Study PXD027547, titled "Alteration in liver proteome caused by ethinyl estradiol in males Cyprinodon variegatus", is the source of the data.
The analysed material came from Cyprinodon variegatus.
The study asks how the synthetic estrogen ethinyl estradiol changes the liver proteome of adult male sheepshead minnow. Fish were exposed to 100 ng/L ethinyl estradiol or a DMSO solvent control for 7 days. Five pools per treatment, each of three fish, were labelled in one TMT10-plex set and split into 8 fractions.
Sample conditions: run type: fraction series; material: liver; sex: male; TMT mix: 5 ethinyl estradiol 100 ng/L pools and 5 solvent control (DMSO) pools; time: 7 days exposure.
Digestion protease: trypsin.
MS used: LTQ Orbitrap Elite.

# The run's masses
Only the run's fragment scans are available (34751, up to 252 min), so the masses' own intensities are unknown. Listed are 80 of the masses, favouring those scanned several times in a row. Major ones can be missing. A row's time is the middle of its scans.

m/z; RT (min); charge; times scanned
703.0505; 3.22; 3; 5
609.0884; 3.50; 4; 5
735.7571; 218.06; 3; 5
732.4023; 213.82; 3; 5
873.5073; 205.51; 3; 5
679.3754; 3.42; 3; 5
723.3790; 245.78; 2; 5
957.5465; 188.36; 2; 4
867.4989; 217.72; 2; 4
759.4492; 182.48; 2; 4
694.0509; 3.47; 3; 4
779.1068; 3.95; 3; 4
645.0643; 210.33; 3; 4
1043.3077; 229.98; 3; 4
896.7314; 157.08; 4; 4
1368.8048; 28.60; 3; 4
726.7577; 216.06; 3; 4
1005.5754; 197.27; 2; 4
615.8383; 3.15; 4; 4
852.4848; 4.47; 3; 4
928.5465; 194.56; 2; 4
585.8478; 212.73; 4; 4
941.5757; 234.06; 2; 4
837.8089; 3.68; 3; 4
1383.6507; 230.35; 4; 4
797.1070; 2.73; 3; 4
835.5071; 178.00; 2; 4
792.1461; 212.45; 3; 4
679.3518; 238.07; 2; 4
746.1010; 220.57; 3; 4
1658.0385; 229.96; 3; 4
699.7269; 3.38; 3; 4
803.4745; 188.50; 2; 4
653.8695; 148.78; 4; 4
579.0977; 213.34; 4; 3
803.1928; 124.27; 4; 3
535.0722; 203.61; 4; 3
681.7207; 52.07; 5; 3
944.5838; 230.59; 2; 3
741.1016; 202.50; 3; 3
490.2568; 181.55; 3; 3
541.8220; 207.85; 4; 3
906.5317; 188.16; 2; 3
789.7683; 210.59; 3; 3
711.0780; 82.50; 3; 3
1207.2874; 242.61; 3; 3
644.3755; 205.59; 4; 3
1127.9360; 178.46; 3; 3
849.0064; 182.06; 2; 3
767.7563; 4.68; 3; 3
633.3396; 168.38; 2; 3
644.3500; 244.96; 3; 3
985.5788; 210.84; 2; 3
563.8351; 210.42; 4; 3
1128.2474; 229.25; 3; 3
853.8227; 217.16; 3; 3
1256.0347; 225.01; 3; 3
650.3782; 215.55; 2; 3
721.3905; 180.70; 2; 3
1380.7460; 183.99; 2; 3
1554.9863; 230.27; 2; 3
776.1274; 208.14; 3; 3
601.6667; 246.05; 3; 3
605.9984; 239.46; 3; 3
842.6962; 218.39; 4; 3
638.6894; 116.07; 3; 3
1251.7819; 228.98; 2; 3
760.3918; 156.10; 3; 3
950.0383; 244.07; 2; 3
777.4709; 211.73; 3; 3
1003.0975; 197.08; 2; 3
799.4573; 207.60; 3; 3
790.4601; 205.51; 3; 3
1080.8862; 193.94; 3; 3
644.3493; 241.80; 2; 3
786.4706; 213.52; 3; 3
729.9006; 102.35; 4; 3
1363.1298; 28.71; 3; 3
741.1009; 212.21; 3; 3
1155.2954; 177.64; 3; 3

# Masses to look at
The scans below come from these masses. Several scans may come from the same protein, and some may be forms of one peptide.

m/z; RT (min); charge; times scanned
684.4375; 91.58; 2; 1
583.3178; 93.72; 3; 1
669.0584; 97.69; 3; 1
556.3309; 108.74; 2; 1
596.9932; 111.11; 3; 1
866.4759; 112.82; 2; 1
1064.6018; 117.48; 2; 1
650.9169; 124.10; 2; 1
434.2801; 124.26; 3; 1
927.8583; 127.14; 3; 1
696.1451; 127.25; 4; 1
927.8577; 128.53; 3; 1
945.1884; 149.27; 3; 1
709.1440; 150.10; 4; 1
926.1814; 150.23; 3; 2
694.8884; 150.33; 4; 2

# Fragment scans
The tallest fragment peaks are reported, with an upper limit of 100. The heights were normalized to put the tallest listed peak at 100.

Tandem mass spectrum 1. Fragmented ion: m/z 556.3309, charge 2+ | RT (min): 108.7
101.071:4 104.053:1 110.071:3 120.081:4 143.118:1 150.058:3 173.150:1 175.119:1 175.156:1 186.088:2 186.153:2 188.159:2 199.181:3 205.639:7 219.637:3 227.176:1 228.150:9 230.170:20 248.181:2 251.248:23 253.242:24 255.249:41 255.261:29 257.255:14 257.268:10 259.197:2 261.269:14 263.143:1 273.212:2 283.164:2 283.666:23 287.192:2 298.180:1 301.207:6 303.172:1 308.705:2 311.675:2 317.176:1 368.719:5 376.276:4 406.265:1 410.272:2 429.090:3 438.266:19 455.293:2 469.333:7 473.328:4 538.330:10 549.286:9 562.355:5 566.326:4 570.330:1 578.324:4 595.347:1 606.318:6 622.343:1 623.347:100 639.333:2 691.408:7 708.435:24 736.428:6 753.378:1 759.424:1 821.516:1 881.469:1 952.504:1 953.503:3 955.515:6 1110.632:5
Fragment ions: 150.058 y1 +M | 263.143 y2 +L | 301.207 b1 +[TMT6plex]-A | 438.266 b2 +H | 566.326 b3 +Q | 623.347 b4 +G | 736.428 b5 +L | 368.719 b5^2 | 606.318 b4-NH3 | 303.172 b4-H2O^2 | 273.212 a1 | 410.272 a2 | 538.330 a3 | 595.347 a4 | 708.435 a5 | 101.071 immonium Q | 104.053 immonium M | 110.071 immonium H | 230.170 tag ion
Possible sequences:
  [TMT6plex]-AHQGLLLM (0.99)
Protein: Pyruvate carboxylase (A0A3Q2FYH2)

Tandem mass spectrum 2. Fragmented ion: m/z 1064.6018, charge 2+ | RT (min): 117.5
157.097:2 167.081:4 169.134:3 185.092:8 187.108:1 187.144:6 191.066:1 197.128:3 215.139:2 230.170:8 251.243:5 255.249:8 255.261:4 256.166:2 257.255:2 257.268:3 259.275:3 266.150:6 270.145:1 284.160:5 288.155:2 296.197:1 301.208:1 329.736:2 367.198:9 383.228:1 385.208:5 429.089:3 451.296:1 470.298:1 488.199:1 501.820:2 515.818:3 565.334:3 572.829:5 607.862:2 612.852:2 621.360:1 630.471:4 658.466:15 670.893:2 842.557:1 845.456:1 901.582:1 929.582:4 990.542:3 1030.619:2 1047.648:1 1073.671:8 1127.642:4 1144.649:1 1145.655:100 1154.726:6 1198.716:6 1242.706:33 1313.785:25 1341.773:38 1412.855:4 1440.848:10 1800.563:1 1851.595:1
Fragment ions: 191.066 y2 +GD | 301.208 b1 +[TMT6plex]-A | 658.466 b2 +K[TMT6plex] | 842.557 b4 +PS | 929.582 b5 +S | 1145.655 b7 +TD | 1242.706 b8 +P | 1341.773 b9 +V | 1440.848 b10 +V | 1127.642 b7-H2O | 612.852 b8-H2O^2 | 630.471 a2 | 901.582 a5 | 1313.785 a9 | 1412.855 a10 | 157.097 internal PS-CO | 167.081 internal PS-H2O | 169.134 internal PV-CO | 185.092 internal PS | 187.108 internal SV | 187.144 internal TL-CO | 197.128 internal PV | 215.139 internal TL | 266.150 internal VPS-H2O | 270.145 internal SVT-H2O | 284.160 internal VPS | 288.155 internal SVT | 296.197 internal PVV | 383.228 internal VVPS | 385.208 internal PSVT | 488.199 internal PSSTD | 230.170 tag ion
Possible sequences:
  [TMT6plex]-AK[TMT6plex]PSSTDPVVPSVTLGD (0.99)
Protein: Pyruvate carboxylase (A0A3Q2FYH2)

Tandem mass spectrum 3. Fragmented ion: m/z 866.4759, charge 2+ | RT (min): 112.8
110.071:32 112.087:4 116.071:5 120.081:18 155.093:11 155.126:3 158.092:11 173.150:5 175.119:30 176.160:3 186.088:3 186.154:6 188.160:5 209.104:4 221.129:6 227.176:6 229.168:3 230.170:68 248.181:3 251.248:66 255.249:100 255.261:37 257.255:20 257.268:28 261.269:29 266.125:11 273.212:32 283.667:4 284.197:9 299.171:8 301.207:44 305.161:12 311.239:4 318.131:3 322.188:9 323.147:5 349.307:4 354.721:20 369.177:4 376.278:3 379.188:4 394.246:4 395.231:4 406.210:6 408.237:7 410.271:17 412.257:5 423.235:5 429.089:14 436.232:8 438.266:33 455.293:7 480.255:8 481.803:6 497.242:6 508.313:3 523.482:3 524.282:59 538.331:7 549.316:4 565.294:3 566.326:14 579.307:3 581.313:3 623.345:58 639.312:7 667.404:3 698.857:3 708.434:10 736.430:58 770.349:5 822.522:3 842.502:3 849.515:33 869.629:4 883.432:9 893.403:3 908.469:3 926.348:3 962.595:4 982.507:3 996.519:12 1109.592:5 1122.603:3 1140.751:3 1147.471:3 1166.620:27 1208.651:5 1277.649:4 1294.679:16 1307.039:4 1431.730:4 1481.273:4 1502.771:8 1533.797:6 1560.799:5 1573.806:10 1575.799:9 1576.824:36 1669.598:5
Compared with scan 1, this peptide measures about 620.29 Da heavier. Recurring here: scan 1's b1, b2, b3, b4 and b5. Moved by the same mass: scan 1's y1 to 770.349 (y6 here), y2 to 883.432 (y7 here).
Fragment ions: 175.119 y1 +R | 322.188 y2 +F | 423.235 y3 +T | 524.282 y4 +T | 639.312 y5 +D | 770.349 y6 +M | 883.432 y7 +L | 996.519 y8 +L | 1109.592 y9 +L | 1166.620 y10 +G | 1294.679 y11 +Q | 1431.730 y12 +H | 301.207 b1 +[TMT6plex]-A | 438.266 b2 +H | 566.326 b3 +Q | 623.345 b4 +G | 736.430 b5 +L | 849.515 b6 +L | 962.595 b7 +L | 481.803 b7^2 | 158.092 y1-NH3 | 305.161 y2-NH3 | 406.210 y3-NH3 | 1277.649 y11-NH3 | 273.212 a1 | 410.271 a2 | 538.331 a3 | 708.434 a5 | 186.088 internal QG | 227.176 internal LL | 266.125 internal HQ | 284.197 internal GLL | 299.171 internal QGL | 318.131 internal DTT | 323.147 internal HQG | 412.257 internal QGLL | 436.232 internal HQGL | 110.071 immonium H | 112.087 immonium R-NH3 | 120.081 immonium F | 230.170 tag ion
Possible sequences:
  [TMT6plex]-AHQGLLLMDTTFR (0.99)
Protein: Pyruvate carboxylase (A0A3Q2FYH2)

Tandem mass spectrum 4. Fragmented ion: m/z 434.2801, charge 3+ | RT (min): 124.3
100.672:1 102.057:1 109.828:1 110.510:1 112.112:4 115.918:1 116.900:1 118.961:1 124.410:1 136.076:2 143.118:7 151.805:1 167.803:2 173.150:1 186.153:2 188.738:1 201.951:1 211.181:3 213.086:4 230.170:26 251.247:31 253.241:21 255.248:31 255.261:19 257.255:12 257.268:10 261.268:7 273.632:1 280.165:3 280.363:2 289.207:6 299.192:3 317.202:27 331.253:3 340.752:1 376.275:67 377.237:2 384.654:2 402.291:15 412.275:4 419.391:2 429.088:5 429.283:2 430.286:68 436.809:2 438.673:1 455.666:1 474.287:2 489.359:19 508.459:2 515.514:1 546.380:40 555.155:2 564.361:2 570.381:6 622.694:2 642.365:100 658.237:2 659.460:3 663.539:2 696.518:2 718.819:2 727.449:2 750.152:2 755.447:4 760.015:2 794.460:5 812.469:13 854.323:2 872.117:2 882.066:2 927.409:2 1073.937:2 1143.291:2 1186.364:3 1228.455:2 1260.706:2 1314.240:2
Fragment ions: 376.275 y1 +K[TMT6plex] | 489.359 y2 +L | 546.380 y3 +G | 659.460 y4 +L | 317.202 b1 +[TMT6plex]-S | 430.286 b2 +L | 642.365 b4 +PD | 755.447 b5 +L | 812.469 b6 +G | 412.275 b2-H2O | 794.460 b6-H2O | 289.207 a1 | 402.291 a2 | 727.449 a5 | 213.086 internal PD | 230.170 tag ion
Possible sequences:
  [TMT6plex]-SLPDLGLK[TMT6plex] (0.99)
Protein: Pyruvate carboxylase (A0A3Q2FYH2)

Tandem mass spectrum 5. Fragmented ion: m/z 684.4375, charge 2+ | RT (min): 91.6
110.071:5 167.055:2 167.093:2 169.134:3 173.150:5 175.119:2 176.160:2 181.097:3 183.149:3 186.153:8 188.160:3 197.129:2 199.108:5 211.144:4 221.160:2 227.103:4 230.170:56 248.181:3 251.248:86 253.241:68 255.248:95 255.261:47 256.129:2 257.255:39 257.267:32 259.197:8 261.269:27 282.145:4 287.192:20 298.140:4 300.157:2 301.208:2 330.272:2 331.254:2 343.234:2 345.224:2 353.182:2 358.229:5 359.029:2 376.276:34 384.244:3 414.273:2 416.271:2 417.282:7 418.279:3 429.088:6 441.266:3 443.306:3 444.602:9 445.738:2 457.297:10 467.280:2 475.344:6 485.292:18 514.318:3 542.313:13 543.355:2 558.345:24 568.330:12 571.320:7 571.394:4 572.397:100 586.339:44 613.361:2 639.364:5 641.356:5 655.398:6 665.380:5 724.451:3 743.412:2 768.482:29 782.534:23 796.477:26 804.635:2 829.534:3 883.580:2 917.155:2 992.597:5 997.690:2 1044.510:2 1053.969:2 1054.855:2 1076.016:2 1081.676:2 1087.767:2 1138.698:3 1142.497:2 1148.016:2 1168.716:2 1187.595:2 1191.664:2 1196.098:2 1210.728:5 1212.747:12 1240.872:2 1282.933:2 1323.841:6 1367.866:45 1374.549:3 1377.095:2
Fragment ions: 376.276 y1 +K[TMT6plex] | 475.344 y2 +V | 572.397 y3 +P | 782.534 y5 +PI | 883.580 y6 +T | 1081.676 y8 +PT | 287.192 b1 +[TMT6plex]-G | 384.244 b2 +P | 485.292 b3 +T | 586.339 b4 +T | 796.477 b6 +PI | 992.597 b8 +PV | 467.280 b3-H2O | 568.330 b4-H2O | 665.380 b5-H2O | 259.197 a1 | 457.297 a3 | 558.345 a4 | 768.482 a6 | 1367.866 precursor | 282.145 internal PTT-H2O | 300.157 internal PTT | 230.170 tag ion
Possible sequences:
  [TMT6plex]-GPTTPIPVK[TMT6plex] (0.99)
Protein: Pyruvate carboxylase (A0A3Q2FYH2)

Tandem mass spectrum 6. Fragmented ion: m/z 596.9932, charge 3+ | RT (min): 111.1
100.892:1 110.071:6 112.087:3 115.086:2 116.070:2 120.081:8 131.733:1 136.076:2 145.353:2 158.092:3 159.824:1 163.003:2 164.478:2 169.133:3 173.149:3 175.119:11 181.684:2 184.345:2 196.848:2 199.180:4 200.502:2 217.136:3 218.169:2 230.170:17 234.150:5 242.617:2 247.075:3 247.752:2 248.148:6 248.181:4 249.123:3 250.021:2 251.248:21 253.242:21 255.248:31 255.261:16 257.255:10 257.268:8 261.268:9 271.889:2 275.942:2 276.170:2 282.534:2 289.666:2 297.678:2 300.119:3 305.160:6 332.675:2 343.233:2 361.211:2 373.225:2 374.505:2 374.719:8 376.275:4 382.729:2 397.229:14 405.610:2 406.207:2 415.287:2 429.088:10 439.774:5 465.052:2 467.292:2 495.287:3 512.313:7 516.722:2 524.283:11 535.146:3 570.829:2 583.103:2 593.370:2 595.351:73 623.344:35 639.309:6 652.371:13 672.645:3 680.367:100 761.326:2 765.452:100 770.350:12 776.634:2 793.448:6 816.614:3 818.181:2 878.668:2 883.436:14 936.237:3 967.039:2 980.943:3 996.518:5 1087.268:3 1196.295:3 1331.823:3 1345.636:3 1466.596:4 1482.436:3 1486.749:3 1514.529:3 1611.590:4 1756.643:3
Compared with scan 3, the neutral mass is about 57.02 Da heavier. Recurring here: that scan's y1, y4, y5, y6, y7 and y8. Shifted by that mass: that scan's b2 to 495.287, b3 to 623.344, b4 to 680.367, b5 to 793.448.
Fragment ions: 175.119 y1 +R | 524.283 y4 +TTF | 639.309 y5 +D | 770.350 y6 +M | 883.436 y7 +L | 996.518 y8 +L | 495.287 b2 +[TMT6plex]-AH[Carbamidomethyl] | 248.148 b2^2 | 623.344 b3 +Q | 680.367 b4 +G | 793.448 b5 +L | 397.229 b5^2 | 158.092 y1-NH3 | 305.160 y2-NH3 | 406.207 y3-NH3 | 467.292 a2 | 595.351 a3 | 652.371 a4 | 765.452 a5 | 247.075 internal MD | 249.123 internal TF | 110.071 immonium H | 112.087 immonium R-NH3 | 120.081 immonium F | 230.170 tag ion
Possible sequences:
  [TMT6plex]-AH[Carbamidomethyl]QGLLLMDTTFR (0.75)
  another sequence or form (0.25)
Protein: Pyruvate carboxylase (A0A3Q2FYH2), if the peptide is right

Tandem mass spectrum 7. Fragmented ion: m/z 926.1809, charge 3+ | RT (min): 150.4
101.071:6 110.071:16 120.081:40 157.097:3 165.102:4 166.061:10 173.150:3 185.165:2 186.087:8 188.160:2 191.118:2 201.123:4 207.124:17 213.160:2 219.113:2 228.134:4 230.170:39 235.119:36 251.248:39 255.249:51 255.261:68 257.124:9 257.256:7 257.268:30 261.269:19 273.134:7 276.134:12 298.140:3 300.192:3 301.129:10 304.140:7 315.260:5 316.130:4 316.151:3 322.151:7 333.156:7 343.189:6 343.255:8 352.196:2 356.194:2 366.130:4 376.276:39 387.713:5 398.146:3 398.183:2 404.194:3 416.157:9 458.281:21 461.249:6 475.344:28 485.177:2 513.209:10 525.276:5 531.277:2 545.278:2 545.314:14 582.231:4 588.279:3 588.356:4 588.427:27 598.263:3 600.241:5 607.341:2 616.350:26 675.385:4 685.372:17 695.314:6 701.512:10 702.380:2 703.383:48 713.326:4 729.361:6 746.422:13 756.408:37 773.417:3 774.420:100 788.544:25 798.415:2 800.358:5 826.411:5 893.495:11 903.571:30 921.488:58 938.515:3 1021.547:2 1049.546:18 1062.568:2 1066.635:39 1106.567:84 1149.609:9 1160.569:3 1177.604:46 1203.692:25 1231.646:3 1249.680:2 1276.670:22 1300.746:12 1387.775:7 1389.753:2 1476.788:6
Fragment ions: 376.276 y1 +K[TMT6plex] | 475.344 y2 +V | 588.427 y3 +L | 701.512 y4 +L | 788.544 y5 +S | 903.571 y6 +D | 1066.635 y7 +Y | 1203.692 y8 +H | 1300.746 y9 +P | 1387.775 y10 +S | 343.255 b1 +[TMT6plex]-L | 458.281 b2 +D | 545.314 b3 +S | 616.350 b4 +A | 703.383 b5 +S | 774.420 b6 +A | 921.488 b7 +F | 1049.546 b8 +Q | 1106.567 b9 +G | 1177.604 b10 +A | 1276.670 b11 +V | 1389.753 b12 +I | 1476.788 b13 +S | 685.372 b5-H2O | 756.408 b6-H2O | 1160.569 b10-NH3 | 315.260 a1 | 588.356 a4 | 675.385 a5 | 746.422 a6 | 893.495 a7 | 1021.547 a8 | 1149.609 a10 | 185.165 internal VI-CO | 186.087 internal QG | 191.118 internal AF-CO | 201.123 internal IS | 207.124 internal PH-CO | 213.160 internal VI | 219.113 internal AF | 228.134 internal GAV | 235.119 internal PH | 257.124 internal QGA | 273.134 internal HY-CO | 276.134 internal FQ | 298.140 internal DSL-H2O | 300.192 internal VIS | 301.129 internal HY | 304.140 internal SPH-H2O | 316.151 internal DSL | 322.151 internal SPH | 333.156 internal FQG | 356.194 internal QGAV | 366.130 internal YDS | 398.183 internal PHY | 404.194 internal AFQG | 416.157 internal HYD | 513.209 internal PHYD | 600.241 internal PHYDS | 713.326 internal PHYDSL | 101.071 immonium Q | 110.071 immonium H | 120.081 immonium F | 230.170 tag ion
Possible sequences:
  [TMT6plex]-LDSASAFQGAVISPHYDSLLVK[TMT6plex] (0.99)
Protein: Pyruvate carboxylase (A0A3Q2FYH2)

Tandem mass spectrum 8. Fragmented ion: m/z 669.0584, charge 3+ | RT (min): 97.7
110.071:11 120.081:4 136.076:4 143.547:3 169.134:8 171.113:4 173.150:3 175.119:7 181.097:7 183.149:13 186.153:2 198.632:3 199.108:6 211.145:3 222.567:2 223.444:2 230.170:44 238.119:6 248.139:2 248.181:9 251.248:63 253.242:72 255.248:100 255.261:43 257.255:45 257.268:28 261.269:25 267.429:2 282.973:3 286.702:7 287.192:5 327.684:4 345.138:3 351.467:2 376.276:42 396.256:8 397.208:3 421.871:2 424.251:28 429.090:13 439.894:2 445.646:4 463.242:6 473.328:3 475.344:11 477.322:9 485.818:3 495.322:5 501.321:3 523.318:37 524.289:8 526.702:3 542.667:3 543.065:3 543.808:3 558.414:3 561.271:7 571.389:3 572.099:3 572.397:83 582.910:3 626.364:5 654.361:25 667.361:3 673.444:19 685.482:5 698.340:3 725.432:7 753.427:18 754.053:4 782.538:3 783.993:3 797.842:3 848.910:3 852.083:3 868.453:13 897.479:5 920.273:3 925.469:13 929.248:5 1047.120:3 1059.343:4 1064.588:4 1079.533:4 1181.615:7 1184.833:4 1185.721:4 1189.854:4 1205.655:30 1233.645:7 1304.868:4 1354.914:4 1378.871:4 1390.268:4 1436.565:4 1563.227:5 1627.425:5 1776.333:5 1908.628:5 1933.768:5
Against scan 5, this peptide measures about 637.29 Da heavier. The peaks in common include that scan's b1, y1, y2, y3 and y5.
Fragment ions: 376.276 y1 +K[TMT6plex] | 475.344 y2 +V | 572.397 y3 +P | 286.702 y3^2 | 685.482 y4 +I | 782.538 y5 +P | 287.192 b1 +[TMT6plex]-G | 424.251 b2 +H | 523.318 b3 +V | 654.361 b4 +M | 327.684 b4^2 | 753.427 b5 +V | 396.256 a2 | 495.322 a3 | 626.364 a4 | 725.432 a5 | 397.208 internal PTTP | 110.071 immonium H | 230.170 tag ion
Possible sequences:
  [TMT6plex]-GHVMVNGPTTPIPVK[TMT6plex] (0.99)
Protein: Pyruvate carboxylase (A0A3Q2FYH2)

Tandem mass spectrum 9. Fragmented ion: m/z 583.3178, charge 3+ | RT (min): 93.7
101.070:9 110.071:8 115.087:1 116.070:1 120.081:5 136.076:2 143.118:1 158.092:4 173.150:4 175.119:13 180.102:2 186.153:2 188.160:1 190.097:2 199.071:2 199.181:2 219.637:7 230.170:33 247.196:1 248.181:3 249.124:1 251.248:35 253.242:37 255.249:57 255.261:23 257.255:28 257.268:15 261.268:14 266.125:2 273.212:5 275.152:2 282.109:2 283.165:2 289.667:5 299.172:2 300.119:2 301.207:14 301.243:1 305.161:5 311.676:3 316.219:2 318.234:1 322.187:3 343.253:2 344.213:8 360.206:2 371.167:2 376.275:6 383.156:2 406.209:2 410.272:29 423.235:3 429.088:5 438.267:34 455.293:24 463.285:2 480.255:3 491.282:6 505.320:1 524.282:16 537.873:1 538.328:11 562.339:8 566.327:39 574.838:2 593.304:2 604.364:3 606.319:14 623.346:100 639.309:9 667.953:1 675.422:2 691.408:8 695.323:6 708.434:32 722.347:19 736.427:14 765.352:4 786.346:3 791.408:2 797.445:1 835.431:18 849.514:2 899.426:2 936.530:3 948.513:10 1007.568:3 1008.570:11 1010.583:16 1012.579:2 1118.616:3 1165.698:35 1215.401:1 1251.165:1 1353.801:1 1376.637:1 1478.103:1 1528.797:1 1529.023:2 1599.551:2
Compared with scan 3, this peptide measures about 15.99 Da heavier. Shared peaks include that scan's b4, b5, b6, y1, y2, y3, y4 and y5. Shifted by that mass: that scan's y6 to 786.346, y7 to 899.426.
Fragment ions: 175.119 y1 +R | 322.187 y2 +F | 423.235 y3 +T | 524.282 y4 +T | 639.309 y5 +D | 786.346 y6 +M[Oxidation] | 899.426 y7 +L | 301.207 b1 +[TMT6plex]-A | 438.267 b2 +H | 219.637 b2^2 | 566.327 b3 +Q | 623.346 b4 +G | 736.427 b5 +L | 849.514 b6 +L | 158.092 y1-NH3 | 305.161 y2-NH3 | 406.209 y3-NH3 | 722.347 y6-CH4SO | 835.431 y7-CH4SO | 948.513 y8-CH4SO | 1118.616 y10-CH4SO | 275.152 b3-NH3^2 | 606.319 b4-NH3 | 360.206 b5-NH3^2 | 273.212 a1 | 410.272 a2 | 538.328 a3 | 708.434 a5 | 299.172 internal QGL | 101.070 immonium Q | 110.071 immonium H | 120.081 immonium F | 230.170 tag ion
Possible sequences:
  [TMT6plex]-AHQGLLLM[Oxidation]DTTFR (0.99)
Protein: Pyruvate carboxylase (A0A3Q2FYH2)

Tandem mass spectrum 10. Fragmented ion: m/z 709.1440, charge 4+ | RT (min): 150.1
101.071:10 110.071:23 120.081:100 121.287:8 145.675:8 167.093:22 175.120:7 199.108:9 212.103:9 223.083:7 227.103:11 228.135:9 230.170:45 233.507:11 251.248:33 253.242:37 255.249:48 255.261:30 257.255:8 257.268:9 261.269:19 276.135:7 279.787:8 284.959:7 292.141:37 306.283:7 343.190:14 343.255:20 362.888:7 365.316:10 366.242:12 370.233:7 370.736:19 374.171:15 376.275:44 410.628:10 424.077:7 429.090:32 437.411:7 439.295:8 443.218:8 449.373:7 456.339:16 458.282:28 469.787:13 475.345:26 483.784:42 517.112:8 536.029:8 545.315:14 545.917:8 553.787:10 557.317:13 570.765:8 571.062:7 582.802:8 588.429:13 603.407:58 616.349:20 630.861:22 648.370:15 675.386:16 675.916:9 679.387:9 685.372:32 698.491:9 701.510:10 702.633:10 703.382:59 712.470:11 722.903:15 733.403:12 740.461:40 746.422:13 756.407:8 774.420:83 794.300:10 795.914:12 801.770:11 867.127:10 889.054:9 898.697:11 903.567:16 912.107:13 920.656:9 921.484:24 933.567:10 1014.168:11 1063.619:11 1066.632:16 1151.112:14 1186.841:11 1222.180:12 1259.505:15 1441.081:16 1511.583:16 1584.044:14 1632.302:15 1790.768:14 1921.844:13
Relative to scan 7, the neutral mass is about 57.03 Da heavier. Shared peaks include scan 7's b6, b7, y1, y2, y3, y4, y6 and y7.
Fragment ions: 376.275 y1 +K[TMT6plex] | 475.345 y2 +V | 588.429 y3 +L | 701.510 y4 +L | 903.567 y6 +DS | 1066.632 y7 +Y | 630.861 y8^2 +H[Carbamidomethyl] | 679.387 y9^2 +P | 722.903 y10^2 +S | 343.255 b1 +[TMT6plex]-L | 458.282 b2 +D | 545.315 b3 +S | 616.349 b4 +A | 703.382 b5 +S | 774.420 b6 +A | 921.484 b7 +F | 685.372 b5-H2O | 756.407 b6-H2O | 675.386 a5 | 746.422 a6 | 228.135 internal GAV | 101.071 immonium Q | 110.071 immonium H | 120.081 immonium F | 230.170 tag ion
Possible sequences:
  [TMT6plex]-LDSASAFQGAVISPH[Carbamidomethyl]YDSLLVK[TMT6plex] (0.90)
Protein: Pyruvate carboxylase (A0A3Q2FYH2)

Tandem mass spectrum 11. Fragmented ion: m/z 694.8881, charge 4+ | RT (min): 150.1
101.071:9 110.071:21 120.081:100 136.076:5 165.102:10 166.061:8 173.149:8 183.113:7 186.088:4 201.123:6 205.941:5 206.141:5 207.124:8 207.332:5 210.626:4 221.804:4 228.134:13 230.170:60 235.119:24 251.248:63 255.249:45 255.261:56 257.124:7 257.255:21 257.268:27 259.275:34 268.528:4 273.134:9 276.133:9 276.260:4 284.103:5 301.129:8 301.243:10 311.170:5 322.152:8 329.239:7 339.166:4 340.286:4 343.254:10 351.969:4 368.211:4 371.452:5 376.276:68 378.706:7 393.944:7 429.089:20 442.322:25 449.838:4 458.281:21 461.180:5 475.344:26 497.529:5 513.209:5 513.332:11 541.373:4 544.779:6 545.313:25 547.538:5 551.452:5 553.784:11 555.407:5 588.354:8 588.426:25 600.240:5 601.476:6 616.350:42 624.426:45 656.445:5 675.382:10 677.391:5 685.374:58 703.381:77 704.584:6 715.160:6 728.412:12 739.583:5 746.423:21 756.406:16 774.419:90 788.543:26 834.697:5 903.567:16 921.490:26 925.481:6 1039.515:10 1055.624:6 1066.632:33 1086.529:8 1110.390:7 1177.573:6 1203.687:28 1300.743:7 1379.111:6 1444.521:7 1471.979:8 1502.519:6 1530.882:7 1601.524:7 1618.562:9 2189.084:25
Same neutral mass as scan 7, at another charge and at about the same time. Shared peaks include scan 7's y1, y2, y3, y5, y6, y7, y8 and y9.
Fragment ions: 376.276 y1 +K[TMT6plex] | 475.344 y2 +V | 588.426 y3 +L | 788.543 y5 +SL | 903.567 y6 +D | 1066.632 y7 +Y | 1203.687 y8 +H | 1300.743 y9 +P | 343.254 b1 +[TMT6plex]-L | 458.281 b2 +D | 545.313 b3 +S | 616.350 b4 +A | 703.381 b5 +S | 774.419 b6 +A | 921.490 b7 +F | 2189.084 b19 | 685.374 b5-H2O | 756.406 b6-H2O | 588.354 a4 | 675.382 a5 | 746.423 a6 | 183.113 internal IS-H2O | 186.088 internal QG | 201.123 internal IS | 207.124 internal PH-CO | 228.134 internal GAV | 235.119 internal PH | 257.124 internal QGA | 273.134 internal HY-CO | 276.133 internal FQ | 301.129 internal HY | 322.152 internal SPH | 513.209 internal PHYD | 600.240 internal PHYDS | 101.071 immonium Q | 110.071 immonium H | 120.081 immonium F | 136.076 immonium Y | 230.170 tag ion
Possible sequences:
  [TMT6plex]-LDSASAFQGAVISPHYDSLLVK[TMT6plex] (0.99)
Protein: Pyruvate carboxylase (A0A3Q2FYH2)

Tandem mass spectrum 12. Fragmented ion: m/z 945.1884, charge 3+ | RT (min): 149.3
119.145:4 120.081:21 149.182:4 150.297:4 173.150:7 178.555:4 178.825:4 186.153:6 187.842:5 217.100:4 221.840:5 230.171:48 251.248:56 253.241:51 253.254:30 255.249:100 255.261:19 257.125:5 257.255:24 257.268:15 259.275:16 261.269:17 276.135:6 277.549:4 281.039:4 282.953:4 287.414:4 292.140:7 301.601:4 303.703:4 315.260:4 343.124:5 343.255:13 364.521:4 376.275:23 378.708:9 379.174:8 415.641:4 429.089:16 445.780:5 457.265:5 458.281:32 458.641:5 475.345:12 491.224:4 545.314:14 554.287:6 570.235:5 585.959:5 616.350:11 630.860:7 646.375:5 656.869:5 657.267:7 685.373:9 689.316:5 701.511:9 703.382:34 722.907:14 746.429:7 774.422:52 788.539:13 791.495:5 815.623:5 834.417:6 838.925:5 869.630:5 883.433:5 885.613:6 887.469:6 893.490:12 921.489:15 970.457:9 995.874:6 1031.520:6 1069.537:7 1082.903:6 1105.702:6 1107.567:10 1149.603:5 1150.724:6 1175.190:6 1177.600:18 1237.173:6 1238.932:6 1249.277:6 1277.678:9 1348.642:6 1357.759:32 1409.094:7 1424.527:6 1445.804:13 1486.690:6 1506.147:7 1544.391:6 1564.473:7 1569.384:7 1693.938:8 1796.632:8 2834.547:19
Same neutral mass as scan 10, in a different charge state. The peaks in common include that scan's b5, b6, b7, y1, y2, y4, y8^2 and y10^2.
Fragment ions: 376.275 y1 +K[TMT6plex] | 475.345 y2 +V | 701.511 y4 +LL | 788.539 y5 +S | 630.860 y8^2 +H[Carbamidomethyl]YD | 1357.759 y9 +P | 722.907 y10^2 +S | 343.255 b1 +[TMT6plex]-L | 458.281 b2 +D | 545.314 b3 +S | 616.350 b4 +A | 703.382 b5 +S | 774.422 b6 +A | 921.489 b7 +F | 1177.600 b10 +QGA | 685.373 b5-H2O | 315.260 a1 | 746.429 a6 | 893.490 a7 | 1149.603 a10 | 257.125 internal QGA | 379.174 internal SPH[Carbamidomethyl] | 570.235 internal PH[Carbamidomethyl]YD | 657.267 internal PH[Carbamidomethyl]YDS | 120.081 immonium F | 230.171 tag ion
Possible sequences:
  [TMT6plex]-LDSASAFQGAVISPH[Carbamidomethyl]YDSLLVK[TMT6plex] (0.65)
  [TMT6plex]-LDSASAFQGAVISPHYD[Carbamidomethyl]SLLVK[TMT6plex] (0.05)
  another sequence or form (0.30)
Positional isomers that this scan does not fully resolve.
Protein: Pyruvate carboxylase (A0A3Q2FYH2), if the peptide is right

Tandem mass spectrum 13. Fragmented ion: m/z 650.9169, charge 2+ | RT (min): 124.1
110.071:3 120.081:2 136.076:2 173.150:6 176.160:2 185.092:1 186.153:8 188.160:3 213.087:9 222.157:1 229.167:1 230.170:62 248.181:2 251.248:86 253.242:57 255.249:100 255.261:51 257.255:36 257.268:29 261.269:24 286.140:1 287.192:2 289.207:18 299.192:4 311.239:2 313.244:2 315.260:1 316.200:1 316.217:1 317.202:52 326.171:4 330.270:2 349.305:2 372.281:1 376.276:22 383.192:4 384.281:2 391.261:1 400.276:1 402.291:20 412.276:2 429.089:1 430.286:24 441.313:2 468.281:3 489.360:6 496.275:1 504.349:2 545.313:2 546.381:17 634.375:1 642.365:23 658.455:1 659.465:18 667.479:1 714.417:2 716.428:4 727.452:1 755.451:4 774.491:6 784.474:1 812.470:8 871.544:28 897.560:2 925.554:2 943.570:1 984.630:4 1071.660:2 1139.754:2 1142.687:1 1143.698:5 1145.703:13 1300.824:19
Same neutral mass as scan 4, in a different charge state and at about the same time. Recurring here: scan 4's b2, b4, b5, b6, y1, y2, y3 and y4.
Fragment ions: 376.276 y1 +K[TMT6plex] | 489.360 y2 +L | 546.381 y3 +G | 659.465 y4 +L | 774.491 y5 +D | 871.544 y6 +P | 984.630 y7 +L | 317.202 b1 +[TMT6plex]-S | 430.286 b2 +L | 642.365 b4 +PD | 755.451 b5 +L | 812.470 b6 +G | 925.554 b7 +L | 412.276 b2-H2O | 289.207 a1 | 402.291 a2 | 727.452 a5 | 784.474 a6 | 897.560 a7 | 1300.824 precursor | 286.140 internal DLG | 326.171 internal LPD | 383.192 internal PDLG | 496.275 internal PDLGL | 230.170 tag ion
Possible sequences:
  [TMT6plex]-SLPDLGLK[TMT6plex] (0.99)
Protein: Pyruvate carboxylase (A0A3Q2FYH2)

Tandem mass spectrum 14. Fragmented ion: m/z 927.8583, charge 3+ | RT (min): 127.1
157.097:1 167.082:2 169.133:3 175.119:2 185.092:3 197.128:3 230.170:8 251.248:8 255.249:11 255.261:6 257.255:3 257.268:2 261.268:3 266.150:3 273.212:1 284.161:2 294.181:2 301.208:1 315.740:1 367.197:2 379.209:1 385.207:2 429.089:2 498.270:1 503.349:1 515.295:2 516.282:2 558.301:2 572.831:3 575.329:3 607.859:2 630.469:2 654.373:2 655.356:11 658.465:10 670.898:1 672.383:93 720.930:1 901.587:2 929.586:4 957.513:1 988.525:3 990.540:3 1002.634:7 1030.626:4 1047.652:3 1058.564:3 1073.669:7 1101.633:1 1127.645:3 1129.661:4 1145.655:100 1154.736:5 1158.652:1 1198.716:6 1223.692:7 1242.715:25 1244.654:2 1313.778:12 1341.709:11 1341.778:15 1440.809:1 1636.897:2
Against scan 2, this peptide measures about 653.36 Da heavier. Recurring here: that scan's b1, b2, b5, b7, b8 and b9.
Fragment ions: 175.119 y1 +R | 379.209 y3 +GF | 575.329 y5 +PV | 672.383 y6 +P | 957.513 y9 +LGD | 1058.564 y10 +T | 1244.654 y12 +SV | 1341.709 y13 +P | 1636.897 y16 +PVV | 301.208 b1 +[TMT6plex]-A | 658.465 b2 +K[TMT6plex] | 929.586 b5 +PSS | 1030.626 b6 +T | 1145.655 b7 +D | 1242.715 b8 +P | 1341.778 b9 +V | 720.930 b10^2 +V | 558.301 y5-NH3 | 655.356 y6-NH3 | 385.207 y7-H2O^2 | 1127.645 b7-H2O | 273.212 a1 | 630.469 a2 | 901.587 a5 | 1002.634 a6 | 1313.778 a9 | 157.097 internal VG | 167.082 internal PS-H2O | 169.133 internal PV-CO | 185.092 internal PS | 197.128 internal PV | 266.150 internal VPS-H2O | 284.161 internal VPS | 294.181 internal PPV | 498.270 internal PPVGF | 230.170 tag ion
Possible sequences:
  [TMT6plex]-AK[TMT6plex]PSSTDPVVPSVTLGDPPVGFR (0.99)
Protein: Pyruvate carboxylase (A0A3Q2FYH2)

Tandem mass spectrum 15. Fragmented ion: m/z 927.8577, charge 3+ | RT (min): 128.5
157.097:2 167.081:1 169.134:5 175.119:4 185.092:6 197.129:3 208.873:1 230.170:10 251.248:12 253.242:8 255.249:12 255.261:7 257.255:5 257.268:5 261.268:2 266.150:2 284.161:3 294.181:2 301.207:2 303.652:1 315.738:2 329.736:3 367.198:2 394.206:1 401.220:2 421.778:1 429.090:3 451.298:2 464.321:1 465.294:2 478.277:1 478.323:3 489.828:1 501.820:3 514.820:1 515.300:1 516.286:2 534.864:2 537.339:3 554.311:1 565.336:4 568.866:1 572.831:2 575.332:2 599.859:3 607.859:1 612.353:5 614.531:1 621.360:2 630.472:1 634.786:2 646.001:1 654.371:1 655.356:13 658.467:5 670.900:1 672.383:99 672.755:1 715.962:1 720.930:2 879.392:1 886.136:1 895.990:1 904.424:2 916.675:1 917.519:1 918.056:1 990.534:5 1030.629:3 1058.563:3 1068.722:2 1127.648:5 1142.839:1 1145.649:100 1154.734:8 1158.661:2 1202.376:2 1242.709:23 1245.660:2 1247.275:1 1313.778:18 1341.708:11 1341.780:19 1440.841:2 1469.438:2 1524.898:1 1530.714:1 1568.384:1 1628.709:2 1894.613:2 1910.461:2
The same precursor as scan 14. The peaks in common include that scan's b8, b9, b10^2, y1, y5, y6, y10 and y13.
Fragment ions: 175.119 y1 +R | 478.277 y4 +VGF | 575.332 y5 +P | 672.383 y6 +P | 394.206 y7^2 +D | 1058.563 y10 +TLG | 1341.708 y13 +PSV | 301.207 b1 +[TMT6plex]-A | 658.467 b2 +K[TMT6plex] | 329.736 b2^2 | 421.778 b4^2 +PS | 465.294 b5^2 +S | 1030.629 b6 +T | 1145.649 b7 +D | 1242.709 b8 +P | 1341.780 b9 +V | 1440.841 b10 +V | 720.930 b10^2 | 655.356 y6-NH3 | 1127.648 b7-H2O | 630.472 a2 | 1313.778 a9 | 157.097 internal VG | 167.081 internal PS-H2O | 169.134 internal PV-CO | 185.092 internal PS | 197.129 internal PV | 266.150 internal VPS-H2O | 284.161 internal VPS | 294.181 internal PPV | 401.220 internal PVGF | 230.170 tag ion
Possible sequences:
  [TMT6plex]-AK[TMT6plex]PSSTDPVVPSVTLGDPPVGFR (0.99)
Protein: Pyruvate carboxylase (A0A3Q2FYH2)

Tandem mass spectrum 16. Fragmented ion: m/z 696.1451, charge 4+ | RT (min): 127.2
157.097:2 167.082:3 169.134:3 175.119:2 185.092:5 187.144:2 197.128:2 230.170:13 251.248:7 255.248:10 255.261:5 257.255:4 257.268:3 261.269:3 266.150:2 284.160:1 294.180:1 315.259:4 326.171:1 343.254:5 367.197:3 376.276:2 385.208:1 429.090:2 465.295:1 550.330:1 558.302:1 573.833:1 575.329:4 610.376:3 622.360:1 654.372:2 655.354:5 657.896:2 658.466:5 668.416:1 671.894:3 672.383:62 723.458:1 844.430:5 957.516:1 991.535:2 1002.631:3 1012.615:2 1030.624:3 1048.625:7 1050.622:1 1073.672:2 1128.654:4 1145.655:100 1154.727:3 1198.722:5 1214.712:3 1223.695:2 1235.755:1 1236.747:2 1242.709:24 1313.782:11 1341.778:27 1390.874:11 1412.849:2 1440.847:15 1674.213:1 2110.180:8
The same neutral mass as scan 15, at another charge. The peaks in common include scan 15's b6, b7, b8, b9, b10, y1, y5 and y6.
Fragment ions: 175.119 y1 +R | 575.329 y5 | 672.383 y6 +P | 844.430 y8 +GD | 957.516 y9 +L | 658.466 b2 +[TMT6plex]-AK[TMT6plex] | 465.295 b5^2 +PSS | 1030.624 b6 +T | 1145.655 b7 +D | 1242.709 b8 +P | 1341.778 b9 +V | 1440.847 b10 +V | 2110.180 b17 | 558.302 y5-NH3 | 655.354 y6-NH3 | 1012.615 b6-H2O | 1002.631 a6 | 1214.712 a8 | 1313.782 a9 | 1412.849 a10 | 157.097 internal VG | 167.082 internal PS-H2O | 169.134 internal PV-CO | 185.092 internal PS | 197.128 internal PV | 266.150 internal VPS-H2O | 284.160 internal VPS | 294.180 internal PPV | 385.208 internal PSVT | 230.170 tag ion
Possible sequences:
  [TMT6plex]-AK[TMT6plex]PSSTDPVVPSVTLGDPPVGFR (0.99)
Protein: Pyruvate carboxylase (A0A3Q2FYH2)

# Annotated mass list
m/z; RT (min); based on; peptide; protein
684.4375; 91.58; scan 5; [TMT6plex]-GPTTPIPVK[TMT6plex]; Pyruvate carboxylase (A0A3Q2FYH2)
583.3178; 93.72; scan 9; [TMT6plex]-AHQGLLLM[Oxidation]DTTFR; Pyruvate carboxylase (A0A3Q2FYH2)
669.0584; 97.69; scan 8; [TMT6plex]-GHVMVNGPTTPIPVK[TMT6plex]; Pyruvate carboxylase (A0A3Q2FYH2)
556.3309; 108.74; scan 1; [TMT6plex]-AHQGLLLM; Pyruvate carboxylase (A0A3Q2FYH2)
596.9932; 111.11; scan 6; [TMT6plex]-AH[Carbamidomethyl]QGLLLMDTTFR (uncertain); Pyruvate carboxylase (A0A3Q2FYH2), if the peptide is right
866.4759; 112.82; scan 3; [TMT6plex]-AHQGLLLMDTTFR; Pyruvate carboxylase (A0A3Q2FYH2)
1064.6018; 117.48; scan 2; [TMT6plex]-AK[TMT6plex]PSSTDPVVPSVTLGD; Pyruvate carboxylase (A0A3Q2FYH2)
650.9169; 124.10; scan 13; [TMT6plex]-SLPDLGLK[TMT6plex]; Pyruvate carboxylase (A0A3Q2FYH2)
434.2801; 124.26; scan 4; [TMT6plex]-SLPDLGLK[TMT6plex]; Pyruvate carboxylase (A0A3Q2FYH2)
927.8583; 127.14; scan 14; [TMT6plex]-AK[TMT6plex]PSSTDPVVPSVTLGDPPVGFR; Pyruvate carboxylase (A0A3Q2FYH2)
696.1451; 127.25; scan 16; [TMT6plex]-AK[TMT6plex]PSSTDPVVPSVTLGDPPVGFR; Pyruvate carboxylase (A0A3Q2FYH2)
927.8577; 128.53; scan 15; [TMT6plex]-AK[TMT6plex]PSSTDPVVPSVTLGDPPVGFR; Pyruvate carboxylase (A0A3Q2FYH2)
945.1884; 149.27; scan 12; [TMT6plex]-LDSASAFQGAVISPH[Carbamidomethyl]YDSLLVK[TMT6plex] (uncertain); Pyruvate carboxylase (A0A3Q2FYH2), if the peptide is right
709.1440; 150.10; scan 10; [TMT6plex]-LDSASAFQGAVISPH[Carbamidomethyl]YDSLLVK[TMT6plex]; Pyruvate carboxylase (A0A3Q2FYH2)
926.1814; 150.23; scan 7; [TMT6plex]-LDSASAFQGAVISPHYDSLLVK[TMT6plex]; Pyruvate carboxylase (A0A3Q2FYH2)
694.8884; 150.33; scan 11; [TMT6plex]-LDSASAFQGAVISPHYDSLLVK[TMT6plex]; Pyruvate carboxylase (A0A3Q2FYH2)

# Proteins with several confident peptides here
- Scans 1, 2, 3, 4, 5, 7, 8, 9, 10, 11, 13, 14, 15 and 16: 8 peptides of Pyruvate carboxylase (A0A3Q2FYH2). These scans cover residues 357-364, 408-429, 506-543 and 560-572 of its 1180 residues. Scans 6 and 12 may belong here too.